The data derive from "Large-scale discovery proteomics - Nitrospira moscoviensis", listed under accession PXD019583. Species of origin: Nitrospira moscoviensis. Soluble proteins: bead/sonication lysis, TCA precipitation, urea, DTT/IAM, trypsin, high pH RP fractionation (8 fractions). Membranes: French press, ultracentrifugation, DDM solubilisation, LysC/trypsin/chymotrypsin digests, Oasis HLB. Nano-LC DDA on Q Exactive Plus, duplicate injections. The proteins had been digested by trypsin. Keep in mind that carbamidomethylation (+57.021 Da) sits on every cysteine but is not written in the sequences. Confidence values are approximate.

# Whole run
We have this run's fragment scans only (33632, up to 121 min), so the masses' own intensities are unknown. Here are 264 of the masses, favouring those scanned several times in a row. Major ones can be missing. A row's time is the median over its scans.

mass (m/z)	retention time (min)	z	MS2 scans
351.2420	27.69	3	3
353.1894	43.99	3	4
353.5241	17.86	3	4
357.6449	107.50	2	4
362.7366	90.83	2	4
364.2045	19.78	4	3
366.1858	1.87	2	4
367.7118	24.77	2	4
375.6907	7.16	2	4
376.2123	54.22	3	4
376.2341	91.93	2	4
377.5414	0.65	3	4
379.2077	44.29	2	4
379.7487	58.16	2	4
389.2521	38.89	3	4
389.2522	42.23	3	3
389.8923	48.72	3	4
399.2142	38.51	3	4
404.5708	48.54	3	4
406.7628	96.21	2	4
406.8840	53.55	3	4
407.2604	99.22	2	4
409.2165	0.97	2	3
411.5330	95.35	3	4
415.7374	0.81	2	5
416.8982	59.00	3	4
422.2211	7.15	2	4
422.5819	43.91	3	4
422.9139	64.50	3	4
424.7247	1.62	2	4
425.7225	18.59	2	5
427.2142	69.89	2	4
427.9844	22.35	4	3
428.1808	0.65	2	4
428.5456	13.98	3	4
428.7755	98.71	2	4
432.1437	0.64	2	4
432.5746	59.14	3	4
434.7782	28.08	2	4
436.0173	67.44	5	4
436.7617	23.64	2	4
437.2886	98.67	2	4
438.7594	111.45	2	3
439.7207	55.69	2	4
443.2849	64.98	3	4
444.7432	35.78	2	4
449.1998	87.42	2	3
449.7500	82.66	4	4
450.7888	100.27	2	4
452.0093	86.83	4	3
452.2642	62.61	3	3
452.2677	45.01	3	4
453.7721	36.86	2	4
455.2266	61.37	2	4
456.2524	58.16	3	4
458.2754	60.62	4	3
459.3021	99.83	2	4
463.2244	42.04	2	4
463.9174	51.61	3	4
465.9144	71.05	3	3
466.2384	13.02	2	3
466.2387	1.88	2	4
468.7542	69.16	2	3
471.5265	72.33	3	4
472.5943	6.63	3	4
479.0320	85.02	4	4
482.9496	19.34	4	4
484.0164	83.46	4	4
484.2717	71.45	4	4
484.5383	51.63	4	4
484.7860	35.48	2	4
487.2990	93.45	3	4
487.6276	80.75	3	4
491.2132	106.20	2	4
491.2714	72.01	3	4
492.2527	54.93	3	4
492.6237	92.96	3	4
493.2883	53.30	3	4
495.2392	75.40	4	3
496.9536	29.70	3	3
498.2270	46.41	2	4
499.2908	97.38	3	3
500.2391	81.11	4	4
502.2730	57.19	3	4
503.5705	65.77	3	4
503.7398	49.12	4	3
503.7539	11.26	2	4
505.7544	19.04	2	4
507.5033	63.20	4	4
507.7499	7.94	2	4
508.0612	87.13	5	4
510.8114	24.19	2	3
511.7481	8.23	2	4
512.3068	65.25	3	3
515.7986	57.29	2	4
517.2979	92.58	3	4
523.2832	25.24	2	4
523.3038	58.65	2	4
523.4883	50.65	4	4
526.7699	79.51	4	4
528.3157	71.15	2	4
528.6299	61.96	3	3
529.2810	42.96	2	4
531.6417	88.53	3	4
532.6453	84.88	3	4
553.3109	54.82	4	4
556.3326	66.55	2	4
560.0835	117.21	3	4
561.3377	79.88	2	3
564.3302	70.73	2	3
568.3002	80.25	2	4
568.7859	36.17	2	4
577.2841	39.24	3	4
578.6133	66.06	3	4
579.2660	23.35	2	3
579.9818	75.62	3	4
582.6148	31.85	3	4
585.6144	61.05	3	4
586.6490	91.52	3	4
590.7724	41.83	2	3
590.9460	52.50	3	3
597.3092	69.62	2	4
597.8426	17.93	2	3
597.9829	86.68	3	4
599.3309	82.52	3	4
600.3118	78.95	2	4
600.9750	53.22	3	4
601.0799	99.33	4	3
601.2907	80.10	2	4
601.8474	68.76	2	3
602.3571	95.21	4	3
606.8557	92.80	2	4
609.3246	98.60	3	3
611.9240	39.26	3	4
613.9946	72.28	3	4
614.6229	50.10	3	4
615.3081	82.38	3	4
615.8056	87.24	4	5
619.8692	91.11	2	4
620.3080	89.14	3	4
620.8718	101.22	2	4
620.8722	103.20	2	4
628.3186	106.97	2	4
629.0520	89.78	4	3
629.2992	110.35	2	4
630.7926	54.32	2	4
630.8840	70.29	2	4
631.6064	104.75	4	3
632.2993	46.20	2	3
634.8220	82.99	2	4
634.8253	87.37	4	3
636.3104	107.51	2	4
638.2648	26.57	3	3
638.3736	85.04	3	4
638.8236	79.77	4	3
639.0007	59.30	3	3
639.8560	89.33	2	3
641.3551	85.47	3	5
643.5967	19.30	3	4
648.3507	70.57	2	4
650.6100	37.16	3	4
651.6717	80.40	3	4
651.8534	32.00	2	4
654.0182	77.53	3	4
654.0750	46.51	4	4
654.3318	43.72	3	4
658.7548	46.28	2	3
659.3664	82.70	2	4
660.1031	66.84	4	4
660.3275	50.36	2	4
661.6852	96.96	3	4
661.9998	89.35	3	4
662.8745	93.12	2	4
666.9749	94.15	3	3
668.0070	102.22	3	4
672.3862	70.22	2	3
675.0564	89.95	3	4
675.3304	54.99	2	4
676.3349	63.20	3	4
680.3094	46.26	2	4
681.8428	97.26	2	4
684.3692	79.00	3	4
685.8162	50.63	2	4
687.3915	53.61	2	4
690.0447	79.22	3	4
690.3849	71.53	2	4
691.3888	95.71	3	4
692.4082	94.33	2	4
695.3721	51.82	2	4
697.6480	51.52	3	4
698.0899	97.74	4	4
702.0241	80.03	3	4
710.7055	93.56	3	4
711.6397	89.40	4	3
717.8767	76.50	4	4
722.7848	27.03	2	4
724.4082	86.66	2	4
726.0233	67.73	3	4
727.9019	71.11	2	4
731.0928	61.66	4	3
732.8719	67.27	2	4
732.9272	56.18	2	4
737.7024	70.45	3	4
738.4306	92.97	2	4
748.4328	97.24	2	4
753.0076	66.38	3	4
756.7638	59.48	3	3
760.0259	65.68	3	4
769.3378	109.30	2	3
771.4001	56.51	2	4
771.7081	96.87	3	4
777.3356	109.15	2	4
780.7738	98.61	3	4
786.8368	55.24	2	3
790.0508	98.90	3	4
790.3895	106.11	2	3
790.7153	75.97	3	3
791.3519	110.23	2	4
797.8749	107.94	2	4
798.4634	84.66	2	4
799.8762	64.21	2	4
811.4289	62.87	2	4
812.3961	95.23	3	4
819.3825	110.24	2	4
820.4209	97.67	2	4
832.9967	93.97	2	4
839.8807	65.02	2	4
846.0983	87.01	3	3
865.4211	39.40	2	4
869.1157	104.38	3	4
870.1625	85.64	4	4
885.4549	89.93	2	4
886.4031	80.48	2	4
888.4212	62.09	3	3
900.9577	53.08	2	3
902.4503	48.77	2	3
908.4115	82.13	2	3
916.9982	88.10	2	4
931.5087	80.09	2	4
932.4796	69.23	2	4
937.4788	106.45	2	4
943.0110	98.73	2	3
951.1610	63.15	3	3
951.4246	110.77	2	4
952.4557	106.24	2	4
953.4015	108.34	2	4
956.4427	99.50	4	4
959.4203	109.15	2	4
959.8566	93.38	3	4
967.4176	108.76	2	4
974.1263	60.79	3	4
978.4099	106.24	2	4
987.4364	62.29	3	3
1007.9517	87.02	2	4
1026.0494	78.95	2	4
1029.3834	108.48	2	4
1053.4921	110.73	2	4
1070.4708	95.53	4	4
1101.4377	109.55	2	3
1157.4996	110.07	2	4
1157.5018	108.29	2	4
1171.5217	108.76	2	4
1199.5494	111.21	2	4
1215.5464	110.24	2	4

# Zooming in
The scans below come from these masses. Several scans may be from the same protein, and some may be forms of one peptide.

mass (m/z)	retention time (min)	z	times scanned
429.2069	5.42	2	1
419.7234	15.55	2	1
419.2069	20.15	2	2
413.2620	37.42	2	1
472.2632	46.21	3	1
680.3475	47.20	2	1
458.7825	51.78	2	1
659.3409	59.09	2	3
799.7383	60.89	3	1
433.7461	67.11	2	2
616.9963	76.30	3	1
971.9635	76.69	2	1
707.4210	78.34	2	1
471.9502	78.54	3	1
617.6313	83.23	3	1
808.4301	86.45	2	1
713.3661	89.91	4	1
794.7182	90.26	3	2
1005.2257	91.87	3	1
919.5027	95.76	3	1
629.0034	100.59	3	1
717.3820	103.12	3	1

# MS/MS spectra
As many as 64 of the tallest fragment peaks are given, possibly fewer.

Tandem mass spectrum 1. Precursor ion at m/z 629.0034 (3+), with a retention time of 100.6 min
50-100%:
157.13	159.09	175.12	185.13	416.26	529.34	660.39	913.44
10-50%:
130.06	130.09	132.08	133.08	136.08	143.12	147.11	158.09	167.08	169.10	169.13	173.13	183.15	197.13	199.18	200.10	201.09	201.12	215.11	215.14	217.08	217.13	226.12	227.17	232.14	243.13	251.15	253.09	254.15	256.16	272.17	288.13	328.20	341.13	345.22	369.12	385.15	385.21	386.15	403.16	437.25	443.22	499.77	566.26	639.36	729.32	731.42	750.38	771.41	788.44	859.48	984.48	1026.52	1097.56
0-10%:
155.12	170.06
Ion assignments: 175.12 = y1 +R, 232.14 = y2 +G, 345.22 = y3 +L, 416.26 = y4 +A, 529.34 = y5 +L, 660.39 = y6 +M, 788.44 = y7 +Q, 859.48 = y8 +A, 185.13 = b2 +LA, 256.16 = b3 +A, 385.21 = b4 +E, 750.38 = b7 +LHD, 913.44 = b8 +Y, 1026.52 = b9 +L, 1097.56 = b10 +A, 158.09 = y1-NH3, 215.11 = y2-NH3, 328.20 = y3-NH3, 771.41 = y7-NH3, 157.13 = a2, 200.10 = internal AQ, 201.09 = internal AE, 215.14 = internal EL-CO, 243.13 = internal EL, 251.15 = internal LH, 253.09 = internal HD, 136.08 = Y immonium
Leading candidate: LAAELHDYLAQMLALGR (firm)
From: Oxygen sensor histidine kinase NreB (NITMOv2_2678, A0A0K2GDQ6)

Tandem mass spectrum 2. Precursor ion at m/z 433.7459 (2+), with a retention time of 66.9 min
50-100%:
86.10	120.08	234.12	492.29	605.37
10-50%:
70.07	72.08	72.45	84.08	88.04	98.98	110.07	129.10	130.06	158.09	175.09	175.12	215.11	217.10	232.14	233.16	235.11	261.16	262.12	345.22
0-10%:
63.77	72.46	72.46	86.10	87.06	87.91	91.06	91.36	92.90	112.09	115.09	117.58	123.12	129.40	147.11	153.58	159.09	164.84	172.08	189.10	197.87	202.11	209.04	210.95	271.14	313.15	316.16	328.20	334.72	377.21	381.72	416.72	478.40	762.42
Ion assignments: 175.12 = y1 +R, 232.14 = y2 +G, 345.22 = y3 +L, 492.29 = y4 +F, 605.37 = y5 +L, 262.12 = b2 +NF, 158.09 = y1-NH3, 215.11 = y2-NH3, 328.20 = y3-NH3, 87.06 = a1, 234.12 = a2, 233.16 = internal FL-CO, 261.16 = internal FL, 86.10 = L/I immonium, 112.09 = R-NH3 immonium, 120.08 = F immonium
Leading candidate: NFLFLGR (firm)
From: Glutamine--fructose-6-phosphate aminotransferase [isomerizing] (glmS, A0A0K2GGT3)

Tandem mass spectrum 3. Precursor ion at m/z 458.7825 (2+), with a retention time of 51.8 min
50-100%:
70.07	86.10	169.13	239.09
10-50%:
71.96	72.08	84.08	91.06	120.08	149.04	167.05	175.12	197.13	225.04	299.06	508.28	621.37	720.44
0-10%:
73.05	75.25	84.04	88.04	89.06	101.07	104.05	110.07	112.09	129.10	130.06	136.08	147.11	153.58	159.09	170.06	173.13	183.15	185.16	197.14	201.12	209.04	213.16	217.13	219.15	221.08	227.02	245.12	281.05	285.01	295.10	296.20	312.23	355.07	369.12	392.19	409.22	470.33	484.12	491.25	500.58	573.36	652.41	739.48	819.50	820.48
Ion assignments: 175.12 = y1 +R, 409.22 = y3 +FS, 508.28 = y4 +V, 621.37 = y5 +L, 720.44 = y6 +V, 819.50 = y7 +V, 197.13 = b2 +PV, 296.20 = b3 +V, 245.12 = y2-NH3, 392.19 = y3-NH3, 491.25 = y4-NH3, 169.13 = a2, 185.16 = internal VL-CO, 213.16 = internal VL, 312.23 = internal VVL, 70.07 = P immonium, 72.08 = V immonium, 86.10 = L/I immonium, 112.09 = R-NH3 immonium, 120.08 = F immonium
Leading candidate: PVVLVFSR (firm)
From: Putative Glycosyl transferase, group 1 (NITMOv2_3491, A0A0K2GG01)

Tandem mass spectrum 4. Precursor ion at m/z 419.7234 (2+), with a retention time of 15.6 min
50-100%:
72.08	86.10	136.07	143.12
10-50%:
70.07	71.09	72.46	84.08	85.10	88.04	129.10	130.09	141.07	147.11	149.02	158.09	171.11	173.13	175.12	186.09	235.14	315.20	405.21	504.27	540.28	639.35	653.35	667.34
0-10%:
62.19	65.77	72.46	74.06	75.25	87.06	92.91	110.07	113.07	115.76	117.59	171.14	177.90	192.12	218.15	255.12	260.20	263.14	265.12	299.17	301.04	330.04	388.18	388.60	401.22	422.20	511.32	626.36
Ion assignments: 175.12 = y1 +R, 540.28 = y4 +TYT, 186.09 = b2 +NA, 299.17 = b3 +I, 422.20 = y3-NH3, 87.06 = a1, 158.09 = a2, 74.06 = T immonium, 86.10 = L/I immonium, 136.07 = Y immonium
Leading candidate: NAITYTR (good)
From: Oxygen sensor histidine kinase NreB (NITMOv2_2678, A0A0K2GDQ6)

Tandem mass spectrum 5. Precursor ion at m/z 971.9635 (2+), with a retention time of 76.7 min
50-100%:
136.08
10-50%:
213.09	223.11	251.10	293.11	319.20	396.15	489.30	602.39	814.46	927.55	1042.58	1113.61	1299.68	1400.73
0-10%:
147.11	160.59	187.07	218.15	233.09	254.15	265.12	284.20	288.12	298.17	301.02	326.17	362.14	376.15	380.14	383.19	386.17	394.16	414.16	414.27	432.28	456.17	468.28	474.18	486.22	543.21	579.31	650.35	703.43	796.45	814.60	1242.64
Ion assignments: 147.11 = y1 +K, 218.15 = y2 +A, 319.20 = y3 +T, 432.28 = y4 +L, 489.30 = y5 +G, 602.39 = y6 +I, 814.46 = y8 +PD, 927.55 = y9 +L, 1042.58 = y10 +D, 1113.61 = y11 +A, 1242.64 = y12 +E, 1299.68 = y13 +G, 650.35 = y13^2+, 1400.73 = y14 +T, 251.10 = b2 +YS, 414.16 = b3 +Y, 543.21 = b4 +E, 414.27 = y4-H2O, 796.45 = y8-H2O, 233.09 = b2-H2O, 396.15 = b3-H2O, 223.11 = a2, 386.17 = a3, 187.07 = internal GE, 213.09 = internal PD, 265.12 = internal YE-CO, 288.12 = internal ETG, 293.11 = internal YE, 326.17 = internal DLP, 362.14 = internal SYE-H2O, 376.15 = internal YET-H2O, 380.14 = internal SYE, 383.19 = internal PDIG, 394.16 = internal YET, 136.08 = Y immonium
Leading candidate: YSYETGEADLPDIGLTAK (firm)
From: Glutamine--fructose-6-phosphate aminotransferase [isomerizing] (glmS, A0A0K2GGT3)

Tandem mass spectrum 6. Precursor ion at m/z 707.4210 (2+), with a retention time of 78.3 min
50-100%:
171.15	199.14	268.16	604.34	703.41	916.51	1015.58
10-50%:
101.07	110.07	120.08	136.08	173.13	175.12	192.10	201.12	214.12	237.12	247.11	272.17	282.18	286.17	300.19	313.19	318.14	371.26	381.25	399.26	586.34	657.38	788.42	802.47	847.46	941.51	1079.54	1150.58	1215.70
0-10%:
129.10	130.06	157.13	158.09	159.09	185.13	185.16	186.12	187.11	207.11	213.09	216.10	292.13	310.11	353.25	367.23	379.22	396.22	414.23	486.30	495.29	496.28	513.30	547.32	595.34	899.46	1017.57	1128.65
Ion assignments: 175.12 = y1 +R, 547.32 = y5, 604.34 = y6 +G, 703.41 = y7 +V, 802.47 = y8 +V, 916.51 = y9 +N, 1015.58 = y10 +V, 1215.70 = y12 +SI, 199.14 = b2 +VV, 286.17 = b3 +S, 399.26 = b4 +I, 158.09 = y1-NH3, 268.16 = b3-H2O, 381.25 = b4-H2O, 595.34 = b6-NH3, 171.15 = a2, 371.26 = a4, 157.13 = internal LA-CO, 173.13 = internal SI-CO, 185.13 = internal LA, 186.12 = internal VN-CO, 187.11 = internal VS, 201.12 = internal SI, 214.12 = internal VN, 282.18 = internal VSI-H2O, 300.19 = internal VSI, 313.19 = internal VNV, 414.23 = internal SIVN
Leading candidate: VVSIVNVVGSTLAR (firm)
From: Glutamine--fructose-6-phosphate aminotransferase [isomerizing] (glmS, A0A0K2GGT3)

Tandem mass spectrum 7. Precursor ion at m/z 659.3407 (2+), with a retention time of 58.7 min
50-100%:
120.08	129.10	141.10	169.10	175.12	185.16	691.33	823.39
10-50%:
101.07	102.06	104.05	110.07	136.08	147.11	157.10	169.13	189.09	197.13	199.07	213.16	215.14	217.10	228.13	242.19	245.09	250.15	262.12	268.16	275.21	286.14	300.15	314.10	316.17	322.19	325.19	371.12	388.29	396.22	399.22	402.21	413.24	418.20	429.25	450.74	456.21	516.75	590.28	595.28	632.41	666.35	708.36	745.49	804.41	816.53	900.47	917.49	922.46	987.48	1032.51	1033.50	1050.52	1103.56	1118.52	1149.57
Ion assignments: 175.12 = y1 +R, 322.19 = y2 +F, 595.28 = y5 +GSE, 708.36 = y6 +I, 823.39 = y7 +D, 922.46 = y8 +V, 1050.52 = y9 +Q, 169.10 = b2 +AP, 268.16 = b3 +V, 396.22 = b4 +Q, 691.33 = y6-NH3, 1032.51 = y9-H2O, 516.75 = y9-H2O^2+, 250.15 = b3-H2O, 141.10 = a2, 169.13 = internal PV-CO, 197.13 = internal PV, 228.13 = internal VQ, 286.14 = internal DIG, 325.19 = internal PVQ, 101.07 = Q immonium, 102.06 = E immonium, 120.08 = F immonium
Leading candidate: APVQVDIGSEFR (firm)
From: Glutamine--fructose-6-phosphate aminotransferase [isomerizing] (glmS, A0A0K2GGT3)
Probable second peptide in the scan: LVADLITTAGADR (2+), giving 213.16 = b2, 399.22 = b4, 418.20 = y4, 590.28 = y6, 804.41 = y8, 1103.56 = y11

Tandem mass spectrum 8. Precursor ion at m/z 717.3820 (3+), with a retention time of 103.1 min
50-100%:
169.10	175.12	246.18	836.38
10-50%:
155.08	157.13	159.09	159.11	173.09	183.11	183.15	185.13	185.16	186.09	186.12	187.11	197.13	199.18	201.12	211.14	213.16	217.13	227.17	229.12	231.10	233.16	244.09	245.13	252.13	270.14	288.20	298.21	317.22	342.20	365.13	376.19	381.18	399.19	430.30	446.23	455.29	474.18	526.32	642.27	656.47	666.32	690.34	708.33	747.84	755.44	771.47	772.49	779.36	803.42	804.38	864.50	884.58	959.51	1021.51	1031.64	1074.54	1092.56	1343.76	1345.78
Ion assignments: 246.18 = y2 +VK, 317.22 = y3 +A, 159.11 = y3^2+, 430.30 = y4 +L, 656.47 = y6 +LI, 884.58 = y8 +LD, 1031.64 = y9 +F, 169.10 = b2 +PA, 270.14 = b3 +T, 399.19 = b4 +E, 642.27 = b6 +QD, 747.84 = b13^2+, 804.38 = b14^2+ +L, 252.13 = b3-H2O, 381.18 = b4-H2O, 298.21 = internal ILA, 342.20 = internal LDL, 455.29 = internal LDLI, 474.18 = internal TEQD
Leading candidate: PATEQDYGKEFLDLILAVK (firm)
From: Gamma-glutamyl phosphate reductase (proA, A0A0K2GFW8)

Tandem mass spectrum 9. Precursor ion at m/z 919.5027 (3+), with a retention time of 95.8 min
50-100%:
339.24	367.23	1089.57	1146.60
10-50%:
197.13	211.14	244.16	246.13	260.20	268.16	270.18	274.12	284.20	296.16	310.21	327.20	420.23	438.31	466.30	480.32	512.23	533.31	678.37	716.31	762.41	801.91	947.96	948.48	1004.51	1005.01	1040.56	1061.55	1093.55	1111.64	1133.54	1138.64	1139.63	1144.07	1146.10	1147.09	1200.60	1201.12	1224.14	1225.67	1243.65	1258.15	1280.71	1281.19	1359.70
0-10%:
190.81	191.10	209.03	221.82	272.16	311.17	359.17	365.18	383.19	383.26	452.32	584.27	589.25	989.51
Ion assignments: 260.20 = y2 +LK, 420.23 = y3 +C, 533.31 = y4 +L, 762.41 = y7 +SAA, 948.48 = y9 +AD, 1359.70 = y13, 801.91 = y15^2+ +SR, 947.96 = y17^2+ +YE, 1004.51 = y18^2+ +I, 1089.57 = y20^2+ +GI, 1146.10 = y21^2+ +I, 1224.14 = y23^2+ +GV, 197.13 = b2 +VP, 310.21 = b3 +I, 367.23 = b4 +G, 466.30 = b5 +V, 339.24 = a4, 438.31 = a5, 268.16 = internal PIG, 270.18 = internal IGV, 284.20 = internal IGI, 311.17 = internal PNV, 327.20 = internal GVIG, 383.26 = internal IGVI, 480.32 = internal PIGVI, 1005.01 = y18^2+ isotope, 1146.60 = y21^2+ isotope
Leading candidate: VPIGVIGIIYESRPNVTADSAALCLK (firm)
From: Gamma-glutamyl phosphate reductase (proA, A0A0K2GFW8)

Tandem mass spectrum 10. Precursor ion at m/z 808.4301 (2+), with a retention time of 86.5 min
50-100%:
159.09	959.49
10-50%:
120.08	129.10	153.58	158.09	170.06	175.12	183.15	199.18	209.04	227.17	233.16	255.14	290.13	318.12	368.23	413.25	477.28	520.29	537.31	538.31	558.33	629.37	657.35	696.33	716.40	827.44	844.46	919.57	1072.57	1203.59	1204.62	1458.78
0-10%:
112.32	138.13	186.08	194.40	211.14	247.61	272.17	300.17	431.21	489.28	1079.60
Ion assignments: 175.12 = y1 +R, 558.33 = y5, 629.37 = y6 +A, 716.40 = y7 +S, 844.46 = y8 +Q, 959.49 = y9 +D, 1072.57 = y10 +L, 227.17 = b2 +LI, 413.25 = b3 +W, 158.09 = y1-NH3, 827.44 = y8-NH3, 199.18 = a2, 272.17 = internal IW-CO, 290.13 = internal WM-CO, 300.17 = internal IW, 318.12 = internal WM, 431.21 = internal IWM, 159.09 = W immonium
Leading candidate: LIWMLDQSAAAQLR (firm)
From: 6-phosphogluconolactonase (pgl, A0A0K2G6Y4)

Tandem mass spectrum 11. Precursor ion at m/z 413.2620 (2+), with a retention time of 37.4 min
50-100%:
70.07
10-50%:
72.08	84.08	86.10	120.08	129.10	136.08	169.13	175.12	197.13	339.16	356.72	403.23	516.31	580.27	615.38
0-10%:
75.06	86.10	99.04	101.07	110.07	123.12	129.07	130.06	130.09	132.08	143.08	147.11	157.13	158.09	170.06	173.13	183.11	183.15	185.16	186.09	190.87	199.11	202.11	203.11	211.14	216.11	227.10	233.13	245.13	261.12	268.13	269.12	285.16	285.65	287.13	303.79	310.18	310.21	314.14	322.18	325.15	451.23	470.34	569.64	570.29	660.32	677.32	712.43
Ion assignments: 175.12 = y1 +R, 403.23 = y3 +VE, 516.31 = y4 +L, 615.38 = y5 +V, 712.43 = y6 +P, 356.72 = y6^2+, 211.14 = b2 +LP, 310.21 = b3 +V, 158.09 = y1-NH3, 287.13 = y2-NH3, 183.15 = a2, 169.13 = internal PV-CO, 197.13 = internal PV, 70.07 = P immonium, 72.08 = V immonium, 86.10 = L/I immonium
Leading candidate: LPVLVER (fair) or IPVLVER (speculative)
From: Glutamine--fructose-6-phosphate aminotransferase [isomerizing] (glmS, A0A0K2GGT3)

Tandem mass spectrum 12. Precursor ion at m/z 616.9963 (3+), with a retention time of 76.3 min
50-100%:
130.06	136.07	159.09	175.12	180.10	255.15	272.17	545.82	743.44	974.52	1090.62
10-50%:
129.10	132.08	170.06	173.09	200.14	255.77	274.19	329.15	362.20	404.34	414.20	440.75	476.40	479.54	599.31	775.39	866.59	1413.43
Ion assignments: 175.12 = y1 +R, 274.19 = y2 +V, 743.44 = y7, 440.75 = y8^2+ +H, 1090.62 = y10 +PL, 545.82 = y10^2+, 775.39 = y14^2+, 272.17 = a2, 329.15 = internal AEQ, 159.09 = W immonium
Leading candidate: WLAEQMPLHGLAVEVR (good)
From: Oxygen sensor histidine kinase NreB (NITMOv2_2678, A0A0K2GDQ6)

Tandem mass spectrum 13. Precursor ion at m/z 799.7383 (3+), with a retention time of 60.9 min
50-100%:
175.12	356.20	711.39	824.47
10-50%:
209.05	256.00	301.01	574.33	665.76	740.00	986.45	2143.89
Ion assignments: 175.12 = y1 +R, 574.33 = y5, 711.39 = y6 +H, 824.47 = y7 +I, 356.20 = b3 +AQR, 986.45 = b9
Leading candidate: AQRPSTCNAMETLLIHQSIAR (good)
From: Gamma-glutamyl phosphate reductase (proA, A0A0K2GFW8)

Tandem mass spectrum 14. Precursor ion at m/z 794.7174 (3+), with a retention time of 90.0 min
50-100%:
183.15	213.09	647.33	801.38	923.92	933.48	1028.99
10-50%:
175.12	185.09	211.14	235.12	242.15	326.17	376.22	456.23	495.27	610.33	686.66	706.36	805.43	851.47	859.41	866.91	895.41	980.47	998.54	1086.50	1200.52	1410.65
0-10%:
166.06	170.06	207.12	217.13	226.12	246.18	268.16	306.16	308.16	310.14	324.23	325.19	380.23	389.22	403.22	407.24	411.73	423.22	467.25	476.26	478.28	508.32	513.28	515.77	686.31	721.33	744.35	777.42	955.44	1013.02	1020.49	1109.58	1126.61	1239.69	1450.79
Ion assignments: 175.12 = y1 +R, 647.33 = y6, 859.41 = y8 +PN(deam), 801.38 = y14^2+, 866.91 = y15^2+ +M, 895.41 = y16^2+ +G, 923.92 = y17^2+ +G, 980.47 = y18^2+ +L, 1028.99 = y19^2+ +P, 1086.50 = y20^2+ +D, 211.14 = b2 +LP, 326.17 = b3 +D, 423.22 = b4 +P, 1020.49 = y19-NH3^2+, 308.16 = b3-H2O, 183.15 = a2, 185.09 = internal PD-CO, 213.09 = internal PD, 268.16 = internal PLG, 310.14 = internal PDP, 325.19 = internal PLGG, 456.23 = internal PLGGM
Leading candidate: LPDPLGGMPAMWTRPN(deam)GMQVGR (good)
From: Gamma-glutamyl phosphate reductase (proA, A0A0K2GFW8)

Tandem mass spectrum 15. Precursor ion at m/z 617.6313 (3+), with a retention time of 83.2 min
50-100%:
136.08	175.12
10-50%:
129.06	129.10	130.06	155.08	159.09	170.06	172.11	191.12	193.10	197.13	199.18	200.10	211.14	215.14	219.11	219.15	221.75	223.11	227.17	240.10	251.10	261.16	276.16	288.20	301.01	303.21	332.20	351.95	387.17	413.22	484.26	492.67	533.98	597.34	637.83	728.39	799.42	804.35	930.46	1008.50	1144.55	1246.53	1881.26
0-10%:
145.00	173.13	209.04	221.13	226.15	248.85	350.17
Ion assignments: 175.12 = y1 +R, 276.16 = y2 +T, 413.22 = y3 +H, 484.26 = y4 +A, 597.34 = y5 +L, 728.39 = y6 +M, 799.42 = y7 +A, 930.46 = y8 +M, 1144.55 = y10 +DV, 200.10 = b2 +QA, 804.35 = b8-H2O, 172.11 = a2, 223.11 = internal SY-CO, 251.10 = internal SY, 350.17 = internal SYV, 136.08 = Y immonium
Leading candidate: QASYVASDVMAMLAHTR (firm)
From: Glutamine--fructose-6-phosphate aminotransferase [isomerizing] (glmS, A0A0K2GGT3)

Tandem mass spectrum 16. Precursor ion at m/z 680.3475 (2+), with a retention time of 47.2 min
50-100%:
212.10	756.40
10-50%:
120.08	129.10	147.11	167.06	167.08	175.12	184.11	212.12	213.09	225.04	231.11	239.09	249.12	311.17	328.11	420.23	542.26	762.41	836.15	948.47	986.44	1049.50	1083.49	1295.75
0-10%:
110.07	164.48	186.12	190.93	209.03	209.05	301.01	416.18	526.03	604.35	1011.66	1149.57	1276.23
Relative to scan 9, the neutral mass is about 1396.81 Da lighter. The peaks in common include scan 9's y3, y7 and y9.
Ion assignments: 147.11 = y1 +K, 420.23 = y3 +CL, 604.35 = y5 +AL, 762.41 = y7 +SA, 948.47 = y9 +AD, 212.10 = b2 +PN, 311.17 = b3 +V, 129.10 = y1-H2O, 184.11 = a2
Leading candidate: PNVTADSAALCLK (firm)
From: Gamma-glutamyl phosphate reductase (proA, A0A0K2GFW8)

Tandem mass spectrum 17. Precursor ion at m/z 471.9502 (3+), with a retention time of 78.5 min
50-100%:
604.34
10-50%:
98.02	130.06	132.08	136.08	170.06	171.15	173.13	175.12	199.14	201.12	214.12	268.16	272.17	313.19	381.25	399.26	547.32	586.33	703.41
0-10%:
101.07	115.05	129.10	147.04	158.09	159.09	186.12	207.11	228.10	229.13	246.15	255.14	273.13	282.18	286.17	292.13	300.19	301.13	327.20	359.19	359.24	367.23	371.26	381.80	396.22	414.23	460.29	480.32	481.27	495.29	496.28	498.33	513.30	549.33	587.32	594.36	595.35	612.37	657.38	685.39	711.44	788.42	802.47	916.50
The same neutral mass as scan 6, at another charge and at about the same time. The peaks in common include that scan's b2, b3, b4, y1, y5, y6, y7 and y8.
Ion assignments: 175.12 = y1 +R, 246.15 = y2 +A, 359.24 = y3 +L, 460.29 = y4 +T, 547.32 = y5 +S, 604.34 = y6 +G, 703.41 = y7 +V, 802.47 = y8 +V, 199.14 = b2 +VV, 286.17 = b3 +S, 399.26 = b4 +I, 498.33 = b5 +V, 612.37 = b6 +N, 711.44 = b7 +V, 158.09 = y1-NH3, 229.13 = y2-NH3, 587.32 = y6-NH3, 685.39 = y7-H2O, 268.16 = b3-H2O, 381.25 = b4-H2O, 480.32 = b5-H2O, 594.36 = b6-H2O, 171.15 = a2, 371.26 = a4, 173.13 = internal SI-CO, 186.12 = internal VN-CO, 201.12 = internal SI, 214.12 = internal VN, 282.18 = internal VSI-H2O, 300.19 = internal VSI, 313.19 = internal VNV, 327.20 = internal IVN, 359.19 = internal GSTL, 414.23 = internal SIVN
Leading candidate: VVSIVNVVGSTLAR (firm)
From: Glutamine--fructose-6-phosphate aminotransferase [isomerizing] (glmS, A0A0K2GGT3)

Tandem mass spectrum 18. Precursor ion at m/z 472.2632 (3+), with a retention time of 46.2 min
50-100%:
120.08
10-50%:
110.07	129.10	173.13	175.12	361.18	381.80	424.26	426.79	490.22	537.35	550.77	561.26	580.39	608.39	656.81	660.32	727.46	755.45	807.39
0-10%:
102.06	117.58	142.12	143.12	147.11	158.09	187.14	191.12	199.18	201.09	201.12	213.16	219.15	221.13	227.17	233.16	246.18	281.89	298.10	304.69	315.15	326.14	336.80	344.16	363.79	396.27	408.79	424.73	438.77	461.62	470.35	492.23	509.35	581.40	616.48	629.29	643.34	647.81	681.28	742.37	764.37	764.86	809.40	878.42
Ion assignments: 175.12 = y1 +R, 361.18 = y3 +GE, 490.22 = y4 +E, 561.26 = y5 +A, 660.32 = y6 +V, 807.39 = y7 +F, 424.26 = b4, 537.35 = b5 +I, 608.39 = b6 +A, 304.69 = b6^2+, 755.45 = b7 +F, 158.09 = y1-NH3, 344.16 = y3-NH3, 396.27 = a4, 509.35 = a5, 580.39 = a6, 727.46 = a7, 201.09 = internal AE, 213.16 = internal VI, 102.06 = E immonium, 120.08 = F immonium
Leading candidate: RAPVIAFVAEGER (firm)
From: Glutamine--fructose-6-phosphate aminotransferase [isomerizing] (glmS, A0A0K2GGT3)

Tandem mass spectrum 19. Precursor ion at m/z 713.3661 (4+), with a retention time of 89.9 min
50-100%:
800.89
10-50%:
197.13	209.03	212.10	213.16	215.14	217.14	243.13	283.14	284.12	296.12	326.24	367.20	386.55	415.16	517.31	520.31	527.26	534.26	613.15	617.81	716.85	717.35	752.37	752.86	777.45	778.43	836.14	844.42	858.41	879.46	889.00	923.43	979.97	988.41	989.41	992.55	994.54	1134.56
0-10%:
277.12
Ion assignments: 858.41 = y8, 716.85 = y12^2+, 752.37 = y13^2+ +A, 800.89 = y14^2+ +P, 534.26 = y14^3+, 923.43 = y17^2+ +GGM, 979.97 = y18^2+ +L, 1134.56 = y21^2+ +PDP, 243.13 = b2 +EI, 777.45 = b7-H2O, 778.43 = b7-NH3, 215.14 = a2, 212.10 = internal PN, 213.16 = internal IV, 717.35 = y12^2+ isotope
Leading candidate: EIVKLPDPLGGMPAMWTRPNGMQVGR (good)
From: Gamma-glutamyl phosphate reductase (proA, A0A0K2GFW8)

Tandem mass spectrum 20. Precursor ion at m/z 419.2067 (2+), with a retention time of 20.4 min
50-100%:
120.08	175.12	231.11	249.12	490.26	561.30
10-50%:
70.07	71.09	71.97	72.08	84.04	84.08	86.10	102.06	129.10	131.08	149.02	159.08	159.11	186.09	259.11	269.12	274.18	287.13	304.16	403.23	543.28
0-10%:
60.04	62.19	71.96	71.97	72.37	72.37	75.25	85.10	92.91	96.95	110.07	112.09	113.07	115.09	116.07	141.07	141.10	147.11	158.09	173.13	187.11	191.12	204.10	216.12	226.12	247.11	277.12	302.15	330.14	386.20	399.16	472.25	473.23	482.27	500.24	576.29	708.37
Ion assignments: 175.12 = y1 +R, 304.16 = y2 +E, 403.23 = y3 +V, 490.26 = y4 +S, 561.30 = y5 +A, 708.37 = y6 +F, 277.12 = b2 +EF, 158.09 = y1-NH3, 287.13 = y2-NH3, 386.20 = y3-NH3, 472.25 = y4-H2O, 473.23 = y4-NH3, 543.28 = y5-H2O, 259.11 = b2-H2O, 330.14 = b3-H2O, 102.06 = a1, 249.12 = a2, 131.08 = internal AS-CO, 141.07 = internal AS-H2O, 159.08 = internal AS, 159.11 = internal SV-CO, 187.11 = internal SV, 60.04 = S immonium, 72.08 = V immonium, 84.04 = E-H2O immonium, 112.09 = R-NH3 immonium, 120.08 = F immonium
Leading candidate: EFASVER (firm)
From: Glutamine--fructose-6-phosphate aminotransferase [isomerizing] (glmS, A0A0K2GGT3)

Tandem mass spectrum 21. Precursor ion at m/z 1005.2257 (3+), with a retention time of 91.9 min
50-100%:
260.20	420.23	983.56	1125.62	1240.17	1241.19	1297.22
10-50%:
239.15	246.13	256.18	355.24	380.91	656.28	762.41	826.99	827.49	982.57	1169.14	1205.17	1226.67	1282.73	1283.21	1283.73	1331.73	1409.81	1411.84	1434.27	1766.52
Ion assignments: 260.20 = y2 +LK, 420.23 = y3 +C, 762.41 = y7, 256.18 = b2 +VR, 355.24 = b3 +V, 826.99 = b15^2+, 1125.62 = b21^2+, 1169.14 = b22^2+ +S, 1240.17 = b24^2+ +AA, 239.15 = b2-NH3, 827.49 = b15^2+ isotope
Leading candidate: VRVPIGVIGIIYESRPNVTADSAALCLK as its M+2 isotope (good)
From: Gamma-glutamyl phosphate reductase (proA, A0A0K2GFW8)

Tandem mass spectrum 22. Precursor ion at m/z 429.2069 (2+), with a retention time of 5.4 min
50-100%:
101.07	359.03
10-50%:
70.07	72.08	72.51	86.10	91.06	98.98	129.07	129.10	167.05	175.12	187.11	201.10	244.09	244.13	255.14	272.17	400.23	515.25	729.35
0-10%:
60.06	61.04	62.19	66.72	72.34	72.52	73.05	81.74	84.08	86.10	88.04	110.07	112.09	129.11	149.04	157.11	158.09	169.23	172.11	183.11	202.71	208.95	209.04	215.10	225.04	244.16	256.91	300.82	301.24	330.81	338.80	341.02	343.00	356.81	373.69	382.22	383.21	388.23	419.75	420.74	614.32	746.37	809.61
Ion assignments: 175.12 = y1 +R, 272.17 = y2 +P, 400.23 = y3 +Q, 515.25 = y4 +D, 614.32 = y5 +V, 729.35 = y6 +D, 129.07 = b2 +GA, 244.09 = b3 +D, 157.11 = y1-H2O, 158.09 = y1-NH3, 255.14 = y2-NH3, 382.22 = y3-H2O, 383.21 = y3-NH3, 101.07 = a2, 187.11 = internal DV-CO, 215.10 = internal DV, 70.07 = P immonium, 72.08 = V immonium, 88.04 = D immonium, 112.09 = R-NH3 immonium, 129.11 = R immonium
Leading candidate: GADVDQPR (firm)
From: Glutamine--fructose-6-phosphate aminotransferase [isomerizing] (glmS, A0A0K2GGT3)

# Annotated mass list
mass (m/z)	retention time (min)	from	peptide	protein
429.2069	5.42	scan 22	GADVDQPR	glmS
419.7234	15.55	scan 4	NAITYTR	Oxygen sensor histidine kinase NreB (A0A0K2GDQ6)
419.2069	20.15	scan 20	EFASVER	glmS
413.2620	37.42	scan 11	LPVLVER (I or L uncertain)	glmS
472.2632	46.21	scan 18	RAPVIAFVAEGER	glmS
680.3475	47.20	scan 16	PNVTADSAALCLK	proA
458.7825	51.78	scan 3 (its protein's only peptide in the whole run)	PVVLVFSR	Putative Glycosyl transferase, group 1 (A0A0K2GG01) (rests on one peptide)
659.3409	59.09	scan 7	APVQVDIGSEFR	glmS
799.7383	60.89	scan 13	AQRPSTCNAMETLLIHQSIAR	proA
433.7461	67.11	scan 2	NFLFLGR	glmS
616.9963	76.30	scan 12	WLAEQMPLHGLAVEVR	Oxygen sensor histidine kinase NreB (A0A0K2GDQ6)
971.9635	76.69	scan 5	YSYETGEADLPDIGLTAK	glmS
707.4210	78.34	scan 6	VVSIVNVVGSTLAR	glmS
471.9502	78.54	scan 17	VVSIVNVVGSTLAR	glmS
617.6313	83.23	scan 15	QASYVASDVMAMLAHTR	glmS
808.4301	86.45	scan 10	LIWMLDQSAAAQLR	pgl
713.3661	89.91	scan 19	EIVKLPDPLGGMPAMWTRPNGMQVGR	proA
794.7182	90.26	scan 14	LPDPLGGMPAMWTRPN(deam)GMQVGR	proA
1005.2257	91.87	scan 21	VRVPIGVIGIIYESRPNVTADSAALCLK as its M+2 isotope	proA
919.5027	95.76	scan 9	VPIGVIGIIYESRPNVTADSAALCLK	proA
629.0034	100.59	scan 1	LAAELHDYLAQMLALGR	Oxygen sensor histidine kinase NreB (A0A0K2GDQ6)
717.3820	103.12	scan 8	PATEQDYGKEFLDLILAVK	proA

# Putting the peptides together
- Scans 1, 4 and 12: 3 peptides of Oxygen sensor histidine kinase NreB (NITMOv2_2678, A0A0K2GDQ6). These scans cover residues 168-184, 213-219 and 241-256 of its 365 residues.
- Scans 2, 5, 6, 7, 11, 15, 17, 18, 20 and 22: 9 peptides of Glutamine--fructose-6-phosphate aminotransferase [isomerizing] (glmS, A0A0K2GGT3). These scans cover residues 185-201, 271-295, 321-332, 370-383, 441-447, 467-473, 541-553 and 593-600 of its 609 residues.
- Scans 8, 9, 13, 14, 16, 19 and 21: 7 peptides of Gamma-glutamyl phosphate reductase (proA, A0A0K2GFW8). These scans cover residues 106-159, 271-291 and 323-341 of its 437 residues.